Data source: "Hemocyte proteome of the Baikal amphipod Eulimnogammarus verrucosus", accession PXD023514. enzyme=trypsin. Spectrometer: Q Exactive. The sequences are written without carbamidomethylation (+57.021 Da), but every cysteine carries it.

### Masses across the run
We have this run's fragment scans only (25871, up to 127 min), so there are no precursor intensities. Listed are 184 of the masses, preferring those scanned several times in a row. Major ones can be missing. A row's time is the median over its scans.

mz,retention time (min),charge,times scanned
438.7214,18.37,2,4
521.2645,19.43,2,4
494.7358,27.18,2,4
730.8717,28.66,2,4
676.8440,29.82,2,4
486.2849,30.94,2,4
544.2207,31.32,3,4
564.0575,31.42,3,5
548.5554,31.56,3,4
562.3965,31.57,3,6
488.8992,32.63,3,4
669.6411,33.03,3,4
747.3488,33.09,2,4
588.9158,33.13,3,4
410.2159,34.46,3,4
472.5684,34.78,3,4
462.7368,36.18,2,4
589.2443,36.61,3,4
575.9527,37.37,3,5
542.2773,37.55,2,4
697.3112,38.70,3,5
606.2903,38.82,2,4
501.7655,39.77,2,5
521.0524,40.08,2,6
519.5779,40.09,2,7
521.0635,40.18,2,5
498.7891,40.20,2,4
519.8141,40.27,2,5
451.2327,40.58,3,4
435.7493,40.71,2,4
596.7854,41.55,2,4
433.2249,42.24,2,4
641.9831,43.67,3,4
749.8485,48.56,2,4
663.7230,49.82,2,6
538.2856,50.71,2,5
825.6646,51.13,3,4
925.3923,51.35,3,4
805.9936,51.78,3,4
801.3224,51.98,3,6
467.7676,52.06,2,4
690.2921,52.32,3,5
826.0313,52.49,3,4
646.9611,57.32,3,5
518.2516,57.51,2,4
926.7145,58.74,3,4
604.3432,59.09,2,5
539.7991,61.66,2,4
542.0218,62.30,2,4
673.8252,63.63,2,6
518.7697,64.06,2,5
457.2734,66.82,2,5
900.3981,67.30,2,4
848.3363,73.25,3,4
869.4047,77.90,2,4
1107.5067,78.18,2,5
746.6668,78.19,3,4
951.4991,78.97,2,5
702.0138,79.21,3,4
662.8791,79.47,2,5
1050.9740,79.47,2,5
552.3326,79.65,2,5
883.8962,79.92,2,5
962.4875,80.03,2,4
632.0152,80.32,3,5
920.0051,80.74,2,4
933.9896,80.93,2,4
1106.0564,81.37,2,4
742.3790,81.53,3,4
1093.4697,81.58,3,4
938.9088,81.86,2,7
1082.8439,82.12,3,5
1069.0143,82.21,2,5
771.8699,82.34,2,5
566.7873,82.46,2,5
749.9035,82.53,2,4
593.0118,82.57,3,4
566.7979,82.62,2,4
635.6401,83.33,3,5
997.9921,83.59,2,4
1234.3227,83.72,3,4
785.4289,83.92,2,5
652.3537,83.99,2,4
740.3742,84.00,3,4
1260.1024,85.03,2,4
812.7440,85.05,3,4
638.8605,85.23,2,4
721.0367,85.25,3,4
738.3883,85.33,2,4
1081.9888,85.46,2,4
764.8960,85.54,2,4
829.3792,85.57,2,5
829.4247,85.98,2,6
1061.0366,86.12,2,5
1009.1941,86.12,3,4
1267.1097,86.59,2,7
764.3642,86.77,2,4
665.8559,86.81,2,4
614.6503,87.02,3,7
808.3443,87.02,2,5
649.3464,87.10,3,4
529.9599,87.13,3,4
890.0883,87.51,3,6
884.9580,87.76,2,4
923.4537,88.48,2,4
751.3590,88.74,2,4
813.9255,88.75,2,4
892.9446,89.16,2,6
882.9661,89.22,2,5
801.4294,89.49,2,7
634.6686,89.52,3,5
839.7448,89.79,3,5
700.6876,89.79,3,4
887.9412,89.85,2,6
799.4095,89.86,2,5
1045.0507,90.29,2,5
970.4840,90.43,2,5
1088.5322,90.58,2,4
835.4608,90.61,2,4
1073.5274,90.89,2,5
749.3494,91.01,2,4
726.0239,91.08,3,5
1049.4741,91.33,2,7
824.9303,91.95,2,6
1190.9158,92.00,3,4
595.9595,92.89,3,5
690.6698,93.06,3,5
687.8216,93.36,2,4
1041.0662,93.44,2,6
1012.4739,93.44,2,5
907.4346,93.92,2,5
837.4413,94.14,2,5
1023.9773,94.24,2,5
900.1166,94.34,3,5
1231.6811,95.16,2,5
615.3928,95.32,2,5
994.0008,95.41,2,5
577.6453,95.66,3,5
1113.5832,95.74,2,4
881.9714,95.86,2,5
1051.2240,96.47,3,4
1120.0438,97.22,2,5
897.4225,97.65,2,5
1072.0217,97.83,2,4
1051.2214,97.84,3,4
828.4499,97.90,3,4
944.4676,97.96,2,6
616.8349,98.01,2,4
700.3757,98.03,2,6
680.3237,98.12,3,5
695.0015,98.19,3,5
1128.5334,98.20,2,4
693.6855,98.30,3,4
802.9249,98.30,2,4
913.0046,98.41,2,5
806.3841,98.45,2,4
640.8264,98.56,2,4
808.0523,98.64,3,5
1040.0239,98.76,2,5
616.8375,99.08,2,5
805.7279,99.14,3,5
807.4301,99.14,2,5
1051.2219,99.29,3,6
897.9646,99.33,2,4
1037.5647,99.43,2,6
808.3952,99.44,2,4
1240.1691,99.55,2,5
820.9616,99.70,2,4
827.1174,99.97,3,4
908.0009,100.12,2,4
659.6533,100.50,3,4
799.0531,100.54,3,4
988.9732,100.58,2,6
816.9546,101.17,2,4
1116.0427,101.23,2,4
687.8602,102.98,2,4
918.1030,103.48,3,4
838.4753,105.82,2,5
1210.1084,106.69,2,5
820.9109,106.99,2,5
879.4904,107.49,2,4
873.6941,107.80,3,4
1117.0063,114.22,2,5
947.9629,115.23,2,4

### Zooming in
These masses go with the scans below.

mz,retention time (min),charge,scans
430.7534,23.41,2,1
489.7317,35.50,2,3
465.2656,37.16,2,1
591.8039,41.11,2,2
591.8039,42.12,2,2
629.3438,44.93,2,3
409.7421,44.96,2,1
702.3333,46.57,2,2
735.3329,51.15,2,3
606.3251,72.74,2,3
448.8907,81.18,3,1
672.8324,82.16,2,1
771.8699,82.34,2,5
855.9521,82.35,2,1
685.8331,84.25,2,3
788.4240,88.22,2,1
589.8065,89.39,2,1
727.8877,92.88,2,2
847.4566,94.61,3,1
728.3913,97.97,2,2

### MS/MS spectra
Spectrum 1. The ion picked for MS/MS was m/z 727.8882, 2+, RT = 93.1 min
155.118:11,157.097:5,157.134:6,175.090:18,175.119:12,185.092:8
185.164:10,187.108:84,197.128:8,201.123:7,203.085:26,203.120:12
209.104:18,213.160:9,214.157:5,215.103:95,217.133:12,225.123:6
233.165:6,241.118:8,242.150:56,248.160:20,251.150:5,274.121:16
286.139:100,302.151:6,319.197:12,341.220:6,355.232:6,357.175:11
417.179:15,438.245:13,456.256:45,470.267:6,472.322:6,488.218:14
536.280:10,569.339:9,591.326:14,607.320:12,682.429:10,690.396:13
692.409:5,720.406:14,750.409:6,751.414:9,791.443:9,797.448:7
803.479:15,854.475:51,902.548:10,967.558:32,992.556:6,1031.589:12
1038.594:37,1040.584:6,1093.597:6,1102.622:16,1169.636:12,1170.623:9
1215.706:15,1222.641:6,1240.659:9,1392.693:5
Annotated peaks:
mz,ion
175.090,int(AM-CO)
187.108,a2
203.085,int(AM)
209.104,int(HA)
215.103,b2
242.150,int(ALG)
248.160,y2
251.150,int(IH)
274.121,int(AMA)
286.139,b3
302.151,int(VAM)
319.197,y3
357.175,int(ALGD)
417.179,b4
438.245,y4-H2O
456.256,y4
488.218,b5
569.339,y5
682.429,y6
797.448,y7
854.475,y8
967.558,y9
1038.594,y10
1169.636,y11
1240.659,y12
Candidates, best first:
* DVAMALGDLIHATK, probability 99%

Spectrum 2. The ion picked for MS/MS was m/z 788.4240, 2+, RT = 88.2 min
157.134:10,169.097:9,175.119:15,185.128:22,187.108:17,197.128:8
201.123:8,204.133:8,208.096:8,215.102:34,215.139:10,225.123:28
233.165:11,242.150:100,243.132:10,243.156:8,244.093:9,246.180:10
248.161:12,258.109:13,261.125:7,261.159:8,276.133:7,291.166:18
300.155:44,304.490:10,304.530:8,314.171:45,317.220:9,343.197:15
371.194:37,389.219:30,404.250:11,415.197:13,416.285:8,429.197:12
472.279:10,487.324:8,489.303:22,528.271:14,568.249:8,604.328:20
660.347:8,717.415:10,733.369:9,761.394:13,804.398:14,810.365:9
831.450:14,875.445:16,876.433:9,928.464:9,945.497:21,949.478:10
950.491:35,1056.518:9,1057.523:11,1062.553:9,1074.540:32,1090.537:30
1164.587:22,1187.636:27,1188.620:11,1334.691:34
Annotated peaks:
mz,ion
225.123,b2-NH3
242.150,b2
248.161,y2
343.197,int(QLT)
389.219,b3
472.279,y4-NH3
489.303,y4
604.328,y5
717.415,y6
831.450,y7
928.464,y8-NH3
945.497,y8
1057.523,y9-NH3
1074.540,y9
1187.636,y10
1334.691,y11
Candidates, best first:
* IQFLENNLDQLTK, probability 99%

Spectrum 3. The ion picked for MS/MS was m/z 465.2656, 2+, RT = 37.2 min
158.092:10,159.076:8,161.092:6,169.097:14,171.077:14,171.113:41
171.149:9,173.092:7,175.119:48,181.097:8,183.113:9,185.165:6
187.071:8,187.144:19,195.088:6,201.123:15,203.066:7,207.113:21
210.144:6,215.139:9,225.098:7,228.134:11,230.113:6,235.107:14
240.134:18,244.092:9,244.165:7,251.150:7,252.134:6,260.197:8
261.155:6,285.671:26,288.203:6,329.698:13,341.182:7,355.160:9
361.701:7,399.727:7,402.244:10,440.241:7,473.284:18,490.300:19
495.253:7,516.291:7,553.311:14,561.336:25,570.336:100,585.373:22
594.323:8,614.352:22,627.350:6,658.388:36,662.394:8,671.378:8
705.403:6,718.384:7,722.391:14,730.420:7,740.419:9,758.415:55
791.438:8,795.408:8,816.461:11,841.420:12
Annotated peaks:
mz,ion
158.092,y1-NH3
169.097,int(PA)
171.113,b2
175.119,y1
183.113,int(IS-H2O)
201.123,int(IS)
228.134,int(LN)
240.134,b3-H2O
285.671,y5²⁺
341.182,b4-H2O
402.244,y3
473.284,y4
553.311,y5-NH3
570.336,y5
671.378,y6
758.415,y7
Candidates, best first:
* GISTPALNR isolated at M+1, probability 98%

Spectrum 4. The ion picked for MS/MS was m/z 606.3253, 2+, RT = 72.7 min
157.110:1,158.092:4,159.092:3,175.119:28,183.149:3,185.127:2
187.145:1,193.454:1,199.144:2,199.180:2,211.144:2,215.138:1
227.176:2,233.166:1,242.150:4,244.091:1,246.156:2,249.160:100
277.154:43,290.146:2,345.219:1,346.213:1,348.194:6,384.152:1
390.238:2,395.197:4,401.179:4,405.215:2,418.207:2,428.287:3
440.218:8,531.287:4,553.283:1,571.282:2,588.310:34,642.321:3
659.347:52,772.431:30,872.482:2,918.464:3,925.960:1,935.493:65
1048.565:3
Annotated peaks:
mz,ion
157.110,y1-H2O
158.092,y1-NH3
175.119,y1
185.127,int(LA)
242.150,int(LQ)
244.091,int(QD)
249.160,a2
277.154,b2
290.146,y2
348.194,int(YLA)
390.238,int(IYL)
401.179,y3-NH3
405.215,int(YLAG)
418.207,y3
440.218,b3
531.287,y4
571.282,y5-NH3
588.310,y5
642.321,y6-NH3
659.347,y6
772.431,y7
918.464,y8-NH3
935.493,y8
Candidates, best first:
* YIYLAGLQDR, probability 99%

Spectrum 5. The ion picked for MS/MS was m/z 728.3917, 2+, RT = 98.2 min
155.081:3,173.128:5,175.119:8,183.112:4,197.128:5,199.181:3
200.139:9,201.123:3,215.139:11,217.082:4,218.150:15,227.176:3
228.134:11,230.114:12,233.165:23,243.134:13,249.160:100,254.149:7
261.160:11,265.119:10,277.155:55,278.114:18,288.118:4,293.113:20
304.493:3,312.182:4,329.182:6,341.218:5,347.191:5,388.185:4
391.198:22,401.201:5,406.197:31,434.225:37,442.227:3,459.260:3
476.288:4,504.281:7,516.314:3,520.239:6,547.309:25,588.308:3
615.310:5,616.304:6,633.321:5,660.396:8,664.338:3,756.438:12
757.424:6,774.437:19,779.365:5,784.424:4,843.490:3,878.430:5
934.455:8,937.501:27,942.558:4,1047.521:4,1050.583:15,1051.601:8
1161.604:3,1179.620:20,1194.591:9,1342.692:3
Annotated peaks:
mz,ion
197.128,int(IT-H2O)
199.181,int(II-CO)
200.139,y2-H2O
201.123,y2-NH3
215.139,int(IT)
217.082,int(TD)
218.150,y2
227.176,int(II)
228.134,int(NI)
243.134,int(EL)
249.160,a2
265.119,int(YE-CO)
277.155,b2
278.114,int(YN)
288.118,int(TDA)
293.113,int(YE)
341.218,int(NII)
388.185,b3-H2O
391.198,int(LYN)
401.201,int(ITDA)
406.197,b3
434.225,y4
504.281,int(LYNI)
520.239,int(ELYN)
547.309,y5
660.396,y6
664.338,b5-H2O
774.437,y7
779.365,b6-NH3
937.501,y8
1050.583,y9
1179.620,y10
1342.692,y11
Candidates, best first:
* LYELYNIITDAK, probability 99%

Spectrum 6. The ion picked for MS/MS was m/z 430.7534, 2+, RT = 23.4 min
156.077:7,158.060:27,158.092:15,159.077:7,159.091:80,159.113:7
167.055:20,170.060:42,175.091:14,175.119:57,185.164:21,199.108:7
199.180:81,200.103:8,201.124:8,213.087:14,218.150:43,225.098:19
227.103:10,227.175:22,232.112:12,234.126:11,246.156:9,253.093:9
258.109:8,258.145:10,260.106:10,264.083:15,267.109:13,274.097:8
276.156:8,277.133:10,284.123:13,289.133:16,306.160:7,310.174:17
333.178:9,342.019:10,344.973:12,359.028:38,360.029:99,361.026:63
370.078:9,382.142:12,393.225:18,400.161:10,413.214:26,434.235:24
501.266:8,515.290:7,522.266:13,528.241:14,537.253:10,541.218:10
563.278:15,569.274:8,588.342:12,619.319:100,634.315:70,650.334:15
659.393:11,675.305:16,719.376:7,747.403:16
Annotated peaks:
mz,ion
158.092,y1-NH3
175.119,y1
246.156,y2
393.225,y3
522.266,y4
619.319,y5
Candidates, best first:
* LKPEFAR, probability 95%

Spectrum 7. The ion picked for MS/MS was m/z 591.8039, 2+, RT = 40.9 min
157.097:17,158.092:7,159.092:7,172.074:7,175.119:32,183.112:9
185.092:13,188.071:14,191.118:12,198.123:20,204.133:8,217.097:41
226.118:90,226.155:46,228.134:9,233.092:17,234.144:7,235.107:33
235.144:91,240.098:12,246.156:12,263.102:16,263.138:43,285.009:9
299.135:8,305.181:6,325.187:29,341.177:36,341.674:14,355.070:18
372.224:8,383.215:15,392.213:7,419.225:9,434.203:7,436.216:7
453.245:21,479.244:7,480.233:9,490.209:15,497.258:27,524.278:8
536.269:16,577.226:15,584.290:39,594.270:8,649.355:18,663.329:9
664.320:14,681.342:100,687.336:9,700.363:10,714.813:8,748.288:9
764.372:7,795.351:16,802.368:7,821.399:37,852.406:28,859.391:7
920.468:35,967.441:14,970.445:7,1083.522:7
Annotated peaks:
mz,ion
234.144,y2
235.144,a2
263.138,b2
305.181,y3
392.213,y4
419.225,b4
479.244,y5
536.269,y6
649.355,y7
764.372,y8
821.399,y9
920.468,y10
1083.522,y11
Candidates, best first:
* VYVGDLGSSASK, probability 99%

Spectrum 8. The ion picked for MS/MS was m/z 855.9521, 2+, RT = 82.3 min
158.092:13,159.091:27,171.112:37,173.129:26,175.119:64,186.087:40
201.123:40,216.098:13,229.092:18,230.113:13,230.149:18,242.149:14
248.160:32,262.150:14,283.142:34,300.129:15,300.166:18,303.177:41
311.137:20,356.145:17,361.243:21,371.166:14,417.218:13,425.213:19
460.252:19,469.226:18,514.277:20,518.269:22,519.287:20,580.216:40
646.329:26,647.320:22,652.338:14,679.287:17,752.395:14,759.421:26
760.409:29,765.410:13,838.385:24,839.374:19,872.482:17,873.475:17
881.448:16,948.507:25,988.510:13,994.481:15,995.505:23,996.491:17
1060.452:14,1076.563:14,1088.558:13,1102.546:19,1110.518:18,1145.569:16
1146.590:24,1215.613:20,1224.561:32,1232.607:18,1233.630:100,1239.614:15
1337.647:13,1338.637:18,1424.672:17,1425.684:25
Annotated peaks:
mz,ion
230.149,b2
248.160,y2
361.243,y3
460.252,b4-H2O
765.410,y7
1102.546,b10-H2O
1215.613,y11-H2O
1233.630,y11
Candidates, best first:
* KTFTPEEISSMVLTK, probability 60%
* other, probability 40%

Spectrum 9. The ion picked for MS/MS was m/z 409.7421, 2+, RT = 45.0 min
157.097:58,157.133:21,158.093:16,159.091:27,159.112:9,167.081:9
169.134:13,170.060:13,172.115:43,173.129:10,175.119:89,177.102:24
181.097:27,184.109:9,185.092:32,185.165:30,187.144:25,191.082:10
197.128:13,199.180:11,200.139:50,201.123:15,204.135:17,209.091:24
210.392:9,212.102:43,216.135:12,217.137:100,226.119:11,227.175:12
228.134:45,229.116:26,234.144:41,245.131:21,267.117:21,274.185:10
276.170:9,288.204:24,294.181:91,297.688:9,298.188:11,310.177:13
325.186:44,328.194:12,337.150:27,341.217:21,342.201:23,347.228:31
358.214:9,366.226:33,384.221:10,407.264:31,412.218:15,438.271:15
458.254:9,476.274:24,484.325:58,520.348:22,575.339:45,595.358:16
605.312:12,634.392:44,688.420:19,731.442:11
Annotated peaks:
mz,ion
157.097,a2
167.081,b2-H2O
185.092,b2
276.170,y2-H2O
294.181,y2
325.186,int(PNI)
341.217,int(NII)
366.226,y6²⁺
384.221,a4
407.264,y3
412.218,b4
438.271,int(PNII)
520.348,y4
634.392,y5
731.442,y6
Candidates, best first:
* SPNIIFK, probability 98%

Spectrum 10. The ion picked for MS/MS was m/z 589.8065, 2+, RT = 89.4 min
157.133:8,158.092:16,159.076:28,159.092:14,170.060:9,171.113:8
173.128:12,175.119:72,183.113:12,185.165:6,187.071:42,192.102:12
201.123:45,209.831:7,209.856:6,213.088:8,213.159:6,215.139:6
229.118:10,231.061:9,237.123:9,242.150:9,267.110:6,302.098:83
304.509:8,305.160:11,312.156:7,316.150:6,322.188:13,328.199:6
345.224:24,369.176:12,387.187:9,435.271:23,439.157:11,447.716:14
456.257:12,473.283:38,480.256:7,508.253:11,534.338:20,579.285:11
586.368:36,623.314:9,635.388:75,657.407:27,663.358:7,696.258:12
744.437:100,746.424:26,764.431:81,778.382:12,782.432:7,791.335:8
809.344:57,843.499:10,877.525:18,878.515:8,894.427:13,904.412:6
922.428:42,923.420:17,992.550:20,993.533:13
Annotated peaks:
mz,ion
158.092,y1-NH3
159.076,a2
173.128,int(TV-CO)
175.119,y1
183.113,int(TV-H2O)
185.165,int(VL-CO)
187.071,b2
201.123,int(TV)
213.159,int(VL)
229.118,int(DL)
231.061,int(DD)
302.098,b3
305.160,y2-NH3
322.188,y2
435.271,y3
534.338,y4
635.388,y5
746.424,y6-H2O
764.431,y6
992.550,y8
Candidates, best first:
* ADDLETVLFR, probability 99%

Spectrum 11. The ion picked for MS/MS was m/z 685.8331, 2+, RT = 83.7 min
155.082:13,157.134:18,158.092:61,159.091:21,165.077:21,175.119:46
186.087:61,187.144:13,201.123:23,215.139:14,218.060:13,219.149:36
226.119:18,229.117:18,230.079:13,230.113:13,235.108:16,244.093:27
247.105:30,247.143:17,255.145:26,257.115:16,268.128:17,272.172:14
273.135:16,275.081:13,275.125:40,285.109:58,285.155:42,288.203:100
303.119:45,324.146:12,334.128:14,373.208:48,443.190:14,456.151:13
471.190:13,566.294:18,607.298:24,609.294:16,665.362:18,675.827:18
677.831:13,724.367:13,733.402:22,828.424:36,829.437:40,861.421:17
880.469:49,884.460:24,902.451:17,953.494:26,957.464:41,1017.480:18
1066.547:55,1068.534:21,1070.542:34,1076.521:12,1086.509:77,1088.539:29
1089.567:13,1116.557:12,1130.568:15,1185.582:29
Annotated peaks:
mz,ion
158.092,a2
175.119,y1
186.087,b2
268.128,b3-NH3
285.155,b3
288.203,y2
566.294,y4
665.362,y5
828.424,y6
957.464,y7
1086.509,y8
1185.582,y9
Candidates, best first:
* NAVEEYVYDLR, probability 99%

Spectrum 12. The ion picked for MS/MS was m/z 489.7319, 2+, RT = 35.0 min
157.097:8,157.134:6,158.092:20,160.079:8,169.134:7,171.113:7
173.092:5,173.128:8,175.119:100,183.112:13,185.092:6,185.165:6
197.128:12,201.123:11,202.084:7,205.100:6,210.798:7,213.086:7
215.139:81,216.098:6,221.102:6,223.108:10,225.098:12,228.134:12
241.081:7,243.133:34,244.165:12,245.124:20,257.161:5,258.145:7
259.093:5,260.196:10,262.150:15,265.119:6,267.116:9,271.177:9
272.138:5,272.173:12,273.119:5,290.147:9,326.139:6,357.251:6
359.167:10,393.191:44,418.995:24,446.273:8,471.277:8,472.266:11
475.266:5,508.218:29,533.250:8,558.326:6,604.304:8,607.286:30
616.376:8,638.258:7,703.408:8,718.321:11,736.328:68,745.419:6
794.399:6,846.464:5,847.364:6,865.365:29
Annotated peaks:
mz,ion
158.092,y1-NH3
175.119,y1
215.139,a2
241.081,int(EE-H2O)
243.133,b2
245.124,y2-NH3
259.093,int(EE)
262.150,y2
393.191,y3
508.218,y4
607.286,y5
718.321,y6-H2O
736.328,y6
847.364,y7-H2O
865.365,y7
Candidates, best first:
* LEEVDMSR, probability 99%

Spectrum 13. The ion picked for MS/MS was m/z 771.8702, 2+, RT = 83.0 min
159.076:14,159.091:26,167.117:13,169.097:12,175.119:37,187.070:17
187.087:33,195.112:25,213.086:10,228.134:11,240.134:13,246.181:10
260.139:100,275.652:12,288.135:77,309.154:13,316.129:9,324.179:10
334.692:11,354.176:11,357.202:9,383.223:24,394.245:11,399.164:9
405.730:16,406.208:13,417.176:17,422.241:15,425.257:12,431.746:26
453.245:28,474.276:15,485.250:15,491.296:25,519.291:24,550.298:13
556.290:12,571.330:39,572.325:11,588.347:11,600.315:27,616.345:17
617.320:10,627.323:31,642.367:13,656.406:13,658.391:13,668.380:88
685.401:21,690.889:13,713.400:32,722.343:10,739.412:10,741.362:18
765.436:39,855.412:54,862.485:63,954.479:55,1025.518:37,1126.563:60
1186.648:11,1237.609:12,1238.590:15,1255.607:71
Annotated peaks:
mz,ion
159.091,immonium W
175.119,y1
260.139,a2
288.135,b2
316.129,int(WE)
399.164,b3-H2O
417.176,b3
485.250,y3
556.290,y4
627.323,y5
741.362,y6
855.412,y7
954.479,y8
1025.518,y9
1126.563,y10
1238.590,y11-NH3
1255.607,y11
Candidates, best first:
* TWETAVNNAAYFR, probability 99%

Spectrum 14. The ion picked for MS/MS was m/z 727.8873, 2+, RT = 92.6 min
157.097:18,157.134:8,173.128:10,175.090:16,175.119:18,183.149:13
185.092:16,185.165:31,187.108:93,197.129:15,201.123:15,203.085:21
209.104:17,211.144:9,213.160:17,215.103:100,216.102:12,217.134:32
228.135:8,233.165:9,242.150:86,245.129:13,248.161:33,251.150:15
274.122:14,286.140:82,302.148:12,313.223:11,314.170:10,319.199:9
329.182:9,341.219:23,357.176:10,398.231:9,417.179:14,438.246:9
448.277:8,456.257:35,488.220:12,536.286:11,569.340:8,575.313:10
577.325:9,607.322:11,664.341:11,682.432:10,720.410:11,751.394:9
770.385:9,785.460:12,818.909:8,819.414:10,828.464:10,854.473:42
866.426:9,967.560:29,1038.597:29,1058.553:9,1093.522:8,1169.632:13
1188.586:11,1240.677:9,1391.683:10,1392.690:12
The same precursor as scan 1. Recurring here: scan 1's y4, y5, y6, y8, y9, y10, y11 and y12.
Annotated peaks:
mz,ion
175.090,int(AM-CO)
187.108,a2
203.085,int(AM)
209.104,int(HA)
215.103,b2
242.150,int(ALG)
248.161,y2
251.150,int(IH)
274.122,int(AMA)
286.140,b3
319.199,y3
357.176,int(ALGD)
417.179,b4
438.246,y4-H2O
456.257,y4
488.220,b5
569.340,y5
682.432,y6
854.473,y8
967.560,y9
1038.597,y10
1169.632,y11
1240.677,y12
Candidates, best first:
* DVAMALGDLIHATK, probability 99%

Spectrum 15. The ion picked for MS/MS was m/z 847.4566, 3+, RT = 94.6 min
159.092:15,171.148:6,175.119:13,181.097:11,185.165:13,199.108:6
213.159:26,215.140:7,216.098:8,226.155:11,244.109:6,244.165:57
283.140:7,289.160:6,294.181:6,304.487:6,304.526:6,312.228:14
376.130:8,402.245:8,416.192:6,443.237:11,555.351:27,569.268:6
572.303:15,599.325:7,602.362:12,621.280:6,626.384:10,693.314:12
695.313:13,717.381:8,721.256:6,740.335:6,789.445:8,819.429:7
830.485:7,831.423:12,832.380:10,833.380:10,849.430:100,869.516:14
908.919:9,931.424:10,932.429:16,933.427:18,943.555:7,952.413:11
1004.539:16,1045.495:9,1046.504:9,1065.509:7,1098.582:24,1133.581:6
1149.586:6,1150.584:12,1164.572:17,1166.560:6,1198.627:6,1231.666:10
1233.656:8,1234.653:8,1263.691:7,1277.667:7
Annotated peaks:
mz,ion
185.165,a2
213.159,b2
226.155,y2-H2O
244.165,y2
283.140,int(NPA)
312.228,b3
376.130,int(CSQ)
555.351,y5
569.268,int(PANTNA)
626.384,y6
789.445,y7
1004.539,y9
1133.581,b12-NH3
1164.572,y10
1263.691,b13
1277.667,y11
Candidates, best first:
* VLVVGNPANTNALICSQYAPTIPK, probability 90%

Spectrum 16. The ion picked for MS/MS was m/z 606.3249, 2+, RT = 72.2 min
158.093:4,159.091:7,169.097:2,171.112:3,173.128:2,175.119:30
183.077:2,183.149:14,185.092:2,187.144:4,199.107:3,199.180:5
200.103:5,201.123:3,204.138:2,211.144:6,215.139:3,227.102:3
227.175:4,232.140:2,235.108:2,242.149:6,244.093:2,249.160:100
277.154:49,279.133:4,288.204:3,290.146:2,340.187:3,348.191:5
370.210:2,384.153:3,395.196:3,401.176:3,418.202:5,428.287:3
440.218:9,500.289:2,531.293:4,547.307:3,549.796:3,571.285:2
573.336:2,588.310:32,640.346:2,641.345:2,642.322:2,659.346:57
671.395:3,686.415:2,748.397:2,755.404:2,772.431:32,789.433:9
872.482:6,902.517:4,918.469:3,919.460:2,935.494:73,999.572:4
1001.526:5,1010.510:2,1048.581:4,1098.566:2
Same precursor as scan 4. Recurring here: scan 4's y1, y2, y3, y4, y5, y6, y7 and y8.
Annotated peaks:
mz,ion
158.093,y1-NH3
171.112,int(GL)
175.119,y1
242.149,int(LQ)
244.093,int(QD)
249.160,a2
277.154,b2
290.146,y2
348.191,int(YLA)
370.210,int(AGLQ)
401.176,y3-NH3
418.202,y3
440.218,b3
531.293,y4
571.285,y5-NH3
588.310,y5
642.322,y6-NH3
659.346,y6
755.404,y7-NH3
772.431,y7
918.469,y8-NH3
935.494,y8
1048.581,y9
Candidates, best first:
* YIYLAGLQDR, probability 99%

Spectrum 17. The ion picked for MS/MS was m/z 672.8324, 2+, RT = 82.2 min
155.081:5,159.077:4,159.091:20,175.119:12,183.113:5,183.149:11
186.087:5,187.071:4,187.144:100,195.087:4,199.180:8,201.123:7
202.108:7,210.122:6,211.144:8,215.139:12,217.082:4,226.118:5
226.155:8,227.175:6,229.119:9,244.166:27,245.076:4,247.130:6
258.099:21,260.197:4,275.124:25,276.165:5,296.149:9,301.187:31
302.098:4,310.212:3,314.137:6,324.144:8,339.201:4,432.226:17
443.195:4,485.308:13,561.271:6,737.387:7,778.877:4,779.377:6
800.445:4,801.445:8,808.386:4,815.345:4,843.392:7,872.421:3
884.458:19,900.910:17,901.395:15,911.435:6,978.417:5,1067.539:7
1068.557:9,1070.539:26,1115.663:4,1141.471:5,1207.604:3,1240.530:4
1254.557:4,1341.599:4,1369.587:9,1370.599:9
Annotated peaks:
mz,ion
159.091,immonium W
175.119,y1
247.130,a2
275.124,b2
276.165,y2
443.195,b3-H2O
737.387,y6
808.386,b6
884.458,y7
1070.539,y8
1207.604,y9
Candidates, best first:
* HHWFSLFNTR, probability 99%

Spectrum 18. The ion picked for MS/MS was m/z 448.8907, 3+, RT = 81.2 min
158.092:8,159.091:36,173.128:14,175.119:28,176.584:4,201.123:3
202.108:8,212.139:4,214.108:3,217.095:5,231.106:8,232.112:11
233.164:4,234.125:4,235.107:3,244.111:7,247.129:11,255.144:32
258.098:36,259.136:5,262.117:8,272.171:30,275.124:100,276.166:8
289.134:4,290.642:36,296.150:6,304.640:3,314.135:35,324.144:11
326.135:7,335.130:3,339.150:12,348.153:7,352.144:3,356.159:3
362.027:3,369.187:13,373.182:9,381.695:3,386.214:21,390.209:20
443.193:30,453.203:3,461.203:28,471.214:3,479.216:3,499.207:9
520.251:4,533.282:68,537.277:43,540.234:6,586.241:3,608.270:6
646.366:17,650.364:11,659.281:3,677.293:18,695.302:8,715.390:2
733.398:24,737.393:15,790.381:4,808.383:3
The same neutral mass as scan 17, at another charge. The peaks in common include scan 17's b2, b6, y1, y2 and y6.
Annotated peaks:
mz,ion
158.092,y1-NH3
159.091,immonium W
173.128,int(SL-CO)
175.119,y1
201.123,int(SL)
217.095,int(FS-H2O)
231.106,b3²⁺
234.125,int(FN-CO)
235.107,int(FS)
247.129,a2
259.136,y2-NH3
262.117,int(FN)
275.124,b2
276.166,y2
296.150,int(HW-CO)
304.640,b4²⁺
324.144,int(HW)
339.150,b5-H2O²⁺
348.153,b5²⁺
373.182,y3-NH3
390.209,y3
443.193,b3-H2O
461.203,b3
471.214,int(HWF)
520.251,y4-NH3
537.277,y4
608.270,b4
650.364,y5
677.293,b5-H2O
695.302,b5
737.393,y6
790.381,b6-H2O
808.383,b6
Candidates, best first:
* HHWFSLFNTR, probability 99%

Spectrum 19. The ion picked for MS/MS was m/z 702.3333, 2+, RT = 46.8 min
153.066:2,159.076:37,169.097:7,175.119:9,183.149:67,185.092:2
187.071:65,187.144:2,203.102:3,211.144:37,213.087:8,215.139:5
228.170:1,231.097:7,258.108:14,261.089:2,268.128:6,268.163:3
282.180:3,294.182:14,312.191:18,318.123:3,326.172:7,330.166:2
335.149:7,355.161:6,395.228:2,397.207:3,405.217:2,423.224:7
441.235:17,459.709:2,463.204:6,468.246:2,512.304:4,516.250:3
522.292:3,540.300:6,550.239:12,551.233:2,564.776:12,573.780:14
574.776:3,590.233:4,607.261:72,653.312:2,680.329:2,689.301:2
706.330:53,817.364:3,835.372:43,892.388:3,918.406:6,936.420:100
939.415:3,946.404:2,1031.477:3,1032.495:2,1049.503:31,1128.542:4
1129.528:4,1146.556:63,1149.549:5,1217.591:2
Annotated peaks:
mz,ion
159.076,a2
169.097,int(AP)
175.119,y1
183.149,int(PL-CO)
187.071,b2
187.144,int(LT-CO)
203.102,int(TE-CO)
211.144,int(PL)
213.087,int(TE-H2O)
215.139,int(LT)
231.097,int(TE)
258.108,b3
282.180,int(APL)
294.182,int(PLT-H2O)
312.191,int(PLT)
318.123,y2-NH3
330.166,int(TEV)
335.149,y2
355.161,b4
441.235,int(PLTE)
459.709,y8-H2O²⁺
463.204,y3
468.246,b5
516.250,y9-H2O²⁺
540.300,int(PLTEV)
550.239,y4
564.776,y10-H2O²⁺
573.780,y10²⁺
590.233,y5-NH3
607.261,y5
680.329,b7-H2O
689.301,y6-NH3
706.330,y6
817.364,y7-H2O
835.372,y7
918.406,y8-H2O
936.420,y8
1049.503,y9
1128.542,y10-H2O
1129.528,y10-NH3
1146.556,y10
1217.591,y11
Candidates, best first:
* DAAPLTEVGSQCR, probability 99%

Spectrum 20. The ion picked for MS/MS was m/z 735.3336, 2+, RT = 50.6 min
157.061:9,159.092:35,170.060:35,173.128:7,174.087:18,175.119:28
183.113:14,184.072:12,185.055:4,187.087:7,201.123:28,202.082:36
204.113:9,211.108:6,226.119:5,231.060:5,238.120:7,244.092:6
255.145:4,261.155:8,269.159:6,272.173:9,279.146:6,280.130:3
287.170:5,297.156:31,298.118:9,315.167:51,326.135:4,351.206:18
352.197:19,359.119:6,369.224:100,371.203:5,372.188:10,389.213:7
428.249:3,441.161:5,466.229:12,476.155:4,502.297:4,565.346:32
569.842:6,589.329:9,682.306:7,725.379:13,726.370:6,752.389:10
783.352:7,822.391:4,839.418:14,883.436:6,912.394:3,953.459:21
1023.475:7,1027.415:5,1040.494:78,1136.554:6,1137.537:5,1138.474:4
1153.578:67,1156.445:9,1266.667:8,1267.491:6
Annotated peaks:
mz,ion
201.123,a2
211.108,b2-H2O
261.155,y2
326.135,b3-H2O
371.203,y3-H2O
372.188,y3-NH3
389.213,y3
441.161,b4-H2O
502.297,y4
589.329,y5
752.389,y6
883.436,y7
Candidates, best first:
* EVDDQMYSIQNK, probability 90%

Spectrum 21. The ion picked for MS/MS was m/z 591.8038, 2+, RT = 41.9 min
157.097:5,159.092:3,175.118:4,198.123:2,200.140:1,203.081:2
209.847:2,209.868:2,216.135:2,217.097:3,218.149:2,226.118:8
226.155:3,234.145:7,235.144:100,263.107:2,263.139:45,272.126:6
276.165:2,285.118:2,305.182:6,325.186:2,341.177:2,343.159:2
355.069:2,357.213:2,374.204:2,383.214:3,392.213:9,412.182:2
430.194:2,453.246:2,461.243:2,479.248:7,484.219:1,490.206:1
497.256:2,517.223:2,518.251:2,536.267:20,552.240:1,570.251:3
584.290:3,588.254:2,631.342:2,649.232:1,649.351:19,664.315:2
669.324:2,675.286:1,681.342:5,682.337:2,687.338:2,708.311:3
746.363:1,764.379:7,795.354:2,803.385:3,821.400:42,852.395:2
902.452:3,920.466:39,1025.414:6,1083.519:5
Same precursor as scan 7. Recurring here: scan 7's y3, y4, y5, y6, y7, y8, y9 and y10.
Annotated peaks:
mz,ion
157.097,int(VG)
216.135,y2-H2O
234.145,y2
235.144,a2
263.139,b2
272.126,int(VGD)
305.182,y3
343.159,int(GDLG)
374.204,y4-H2O
392.213,y4
479.248,y5
518.251,y6-H2O
536.267,y6
631.342,y7-H2O
649.351,y7
746.363,y8-H2O
764.379,y8
803.385,y9-H2O
821.400,y9
902.452,y10-H2O
920.466,y10
Candidates, best first:
* VYVGDLGSSASK, probability 99%

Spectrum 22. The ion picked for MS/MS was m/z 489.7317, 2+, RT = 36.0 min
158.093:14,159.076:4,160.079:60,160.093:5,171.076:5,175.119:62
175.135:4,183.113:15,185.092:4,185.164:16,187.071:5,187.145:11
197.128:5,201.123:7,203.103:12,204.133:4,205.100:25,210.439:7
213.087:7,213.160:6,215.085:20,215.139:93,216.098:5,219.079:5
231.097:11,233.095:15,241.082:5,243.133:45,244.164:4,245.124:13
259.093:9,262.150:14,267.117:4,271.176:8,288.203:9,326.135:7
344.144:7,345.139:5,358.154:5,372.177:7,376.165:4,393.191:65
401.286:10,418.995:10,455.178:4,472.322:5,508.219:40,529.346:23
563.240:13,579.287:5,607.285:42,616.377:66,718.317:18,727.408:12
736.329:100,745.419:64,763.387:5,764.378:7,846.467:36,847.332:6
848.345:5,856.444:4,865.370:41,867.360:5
The same precursor as scan 12. Recurring here: scan 12's b2, y1, y2, y3, y4, y5, y6 and y7.
Annotated peaks:
mz,ion
158.093,y1-NH3
175.119,y1
215.139,a2
219.079,int(MS)
231.097,int(EE-CO)
241.082,int(EE-H2O)
243.133,b2
245.124,y2-NH3
259.093,int(EE)
262.150,y2
326.135,int(EVD-H2O)
344.144,int(EVD)
372.177,b3
376.165,y3-NH3
393.191,y3
508.219,y4
607.285,y5
718.317,y6-H2O
736.329,y6
848.345,y7-NH3
865.370,y7
Candidates, best first:
* LEEVDMSR, probability 99%

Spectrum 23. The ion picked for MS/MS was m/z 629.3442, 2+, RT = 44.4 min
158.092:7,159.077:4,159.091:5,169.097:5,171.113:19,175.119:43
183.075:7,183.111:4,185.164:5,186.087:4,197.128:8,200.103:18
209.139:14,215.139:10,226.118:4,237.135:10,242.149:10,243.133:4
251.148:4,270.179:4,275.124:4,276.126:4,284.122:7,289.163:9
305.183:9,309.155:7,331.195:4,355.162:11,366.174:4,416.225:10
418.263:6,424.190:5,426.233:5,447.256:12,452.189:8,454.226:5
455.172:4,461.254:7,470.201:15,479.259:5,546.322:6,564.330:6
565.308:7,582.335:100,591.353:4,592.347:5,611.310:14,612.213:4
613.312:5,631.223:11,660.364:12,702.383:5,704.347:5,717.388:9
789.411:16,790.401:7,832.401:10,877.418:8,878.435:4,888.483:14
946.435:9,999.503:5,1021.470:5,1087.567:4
Annotated peaks:
mz,ion
171.113,b2
242.149,b3
447.256,y4
546.322,y5
660.364,y6
789.411,y7
888.483,y8
999.503,y9-NH3
1087.567,y10
Candidates, best first:
* GIAQVENVSNVK, probability 99%

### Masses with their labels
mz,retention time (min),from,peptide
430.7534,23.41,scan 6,LKPEFAR
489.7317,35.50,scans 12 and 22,LEEVDMSR
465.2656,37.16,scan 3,GISTPALNR isolated at M+1
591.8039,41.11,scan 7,VYVGDLGSSASK
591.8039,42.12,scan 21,VYVGDLGSSASK
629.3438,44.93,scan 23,GIAQVENVSNVK
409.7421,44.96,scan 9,SPNIIFK
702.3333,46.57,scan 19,DAAPLTEVGSQCR
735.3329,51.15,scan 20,EVDDQMYSIQNK
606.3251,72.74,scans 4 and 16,YIYLAGLQDR
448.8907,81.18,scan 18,HHWFSLFNTR
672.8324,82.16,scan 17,HHWFSLFNTR
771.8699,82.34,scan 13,TWETAVNNAAYFR
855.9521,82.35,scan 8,KTFTPEEISSMVLTK (uncertain)
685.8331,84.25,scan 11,NAVEEYVYDLR
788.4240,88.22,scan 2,IQFLENNLDQLTK
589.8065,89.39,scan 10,ADDLETVLFR
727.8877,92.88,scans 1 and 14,DVAMALGDLIHATK
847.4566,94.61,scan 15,VLVVGNPANTNALICSQYAPTIPK
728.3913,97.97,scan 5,LYELYNIITDAK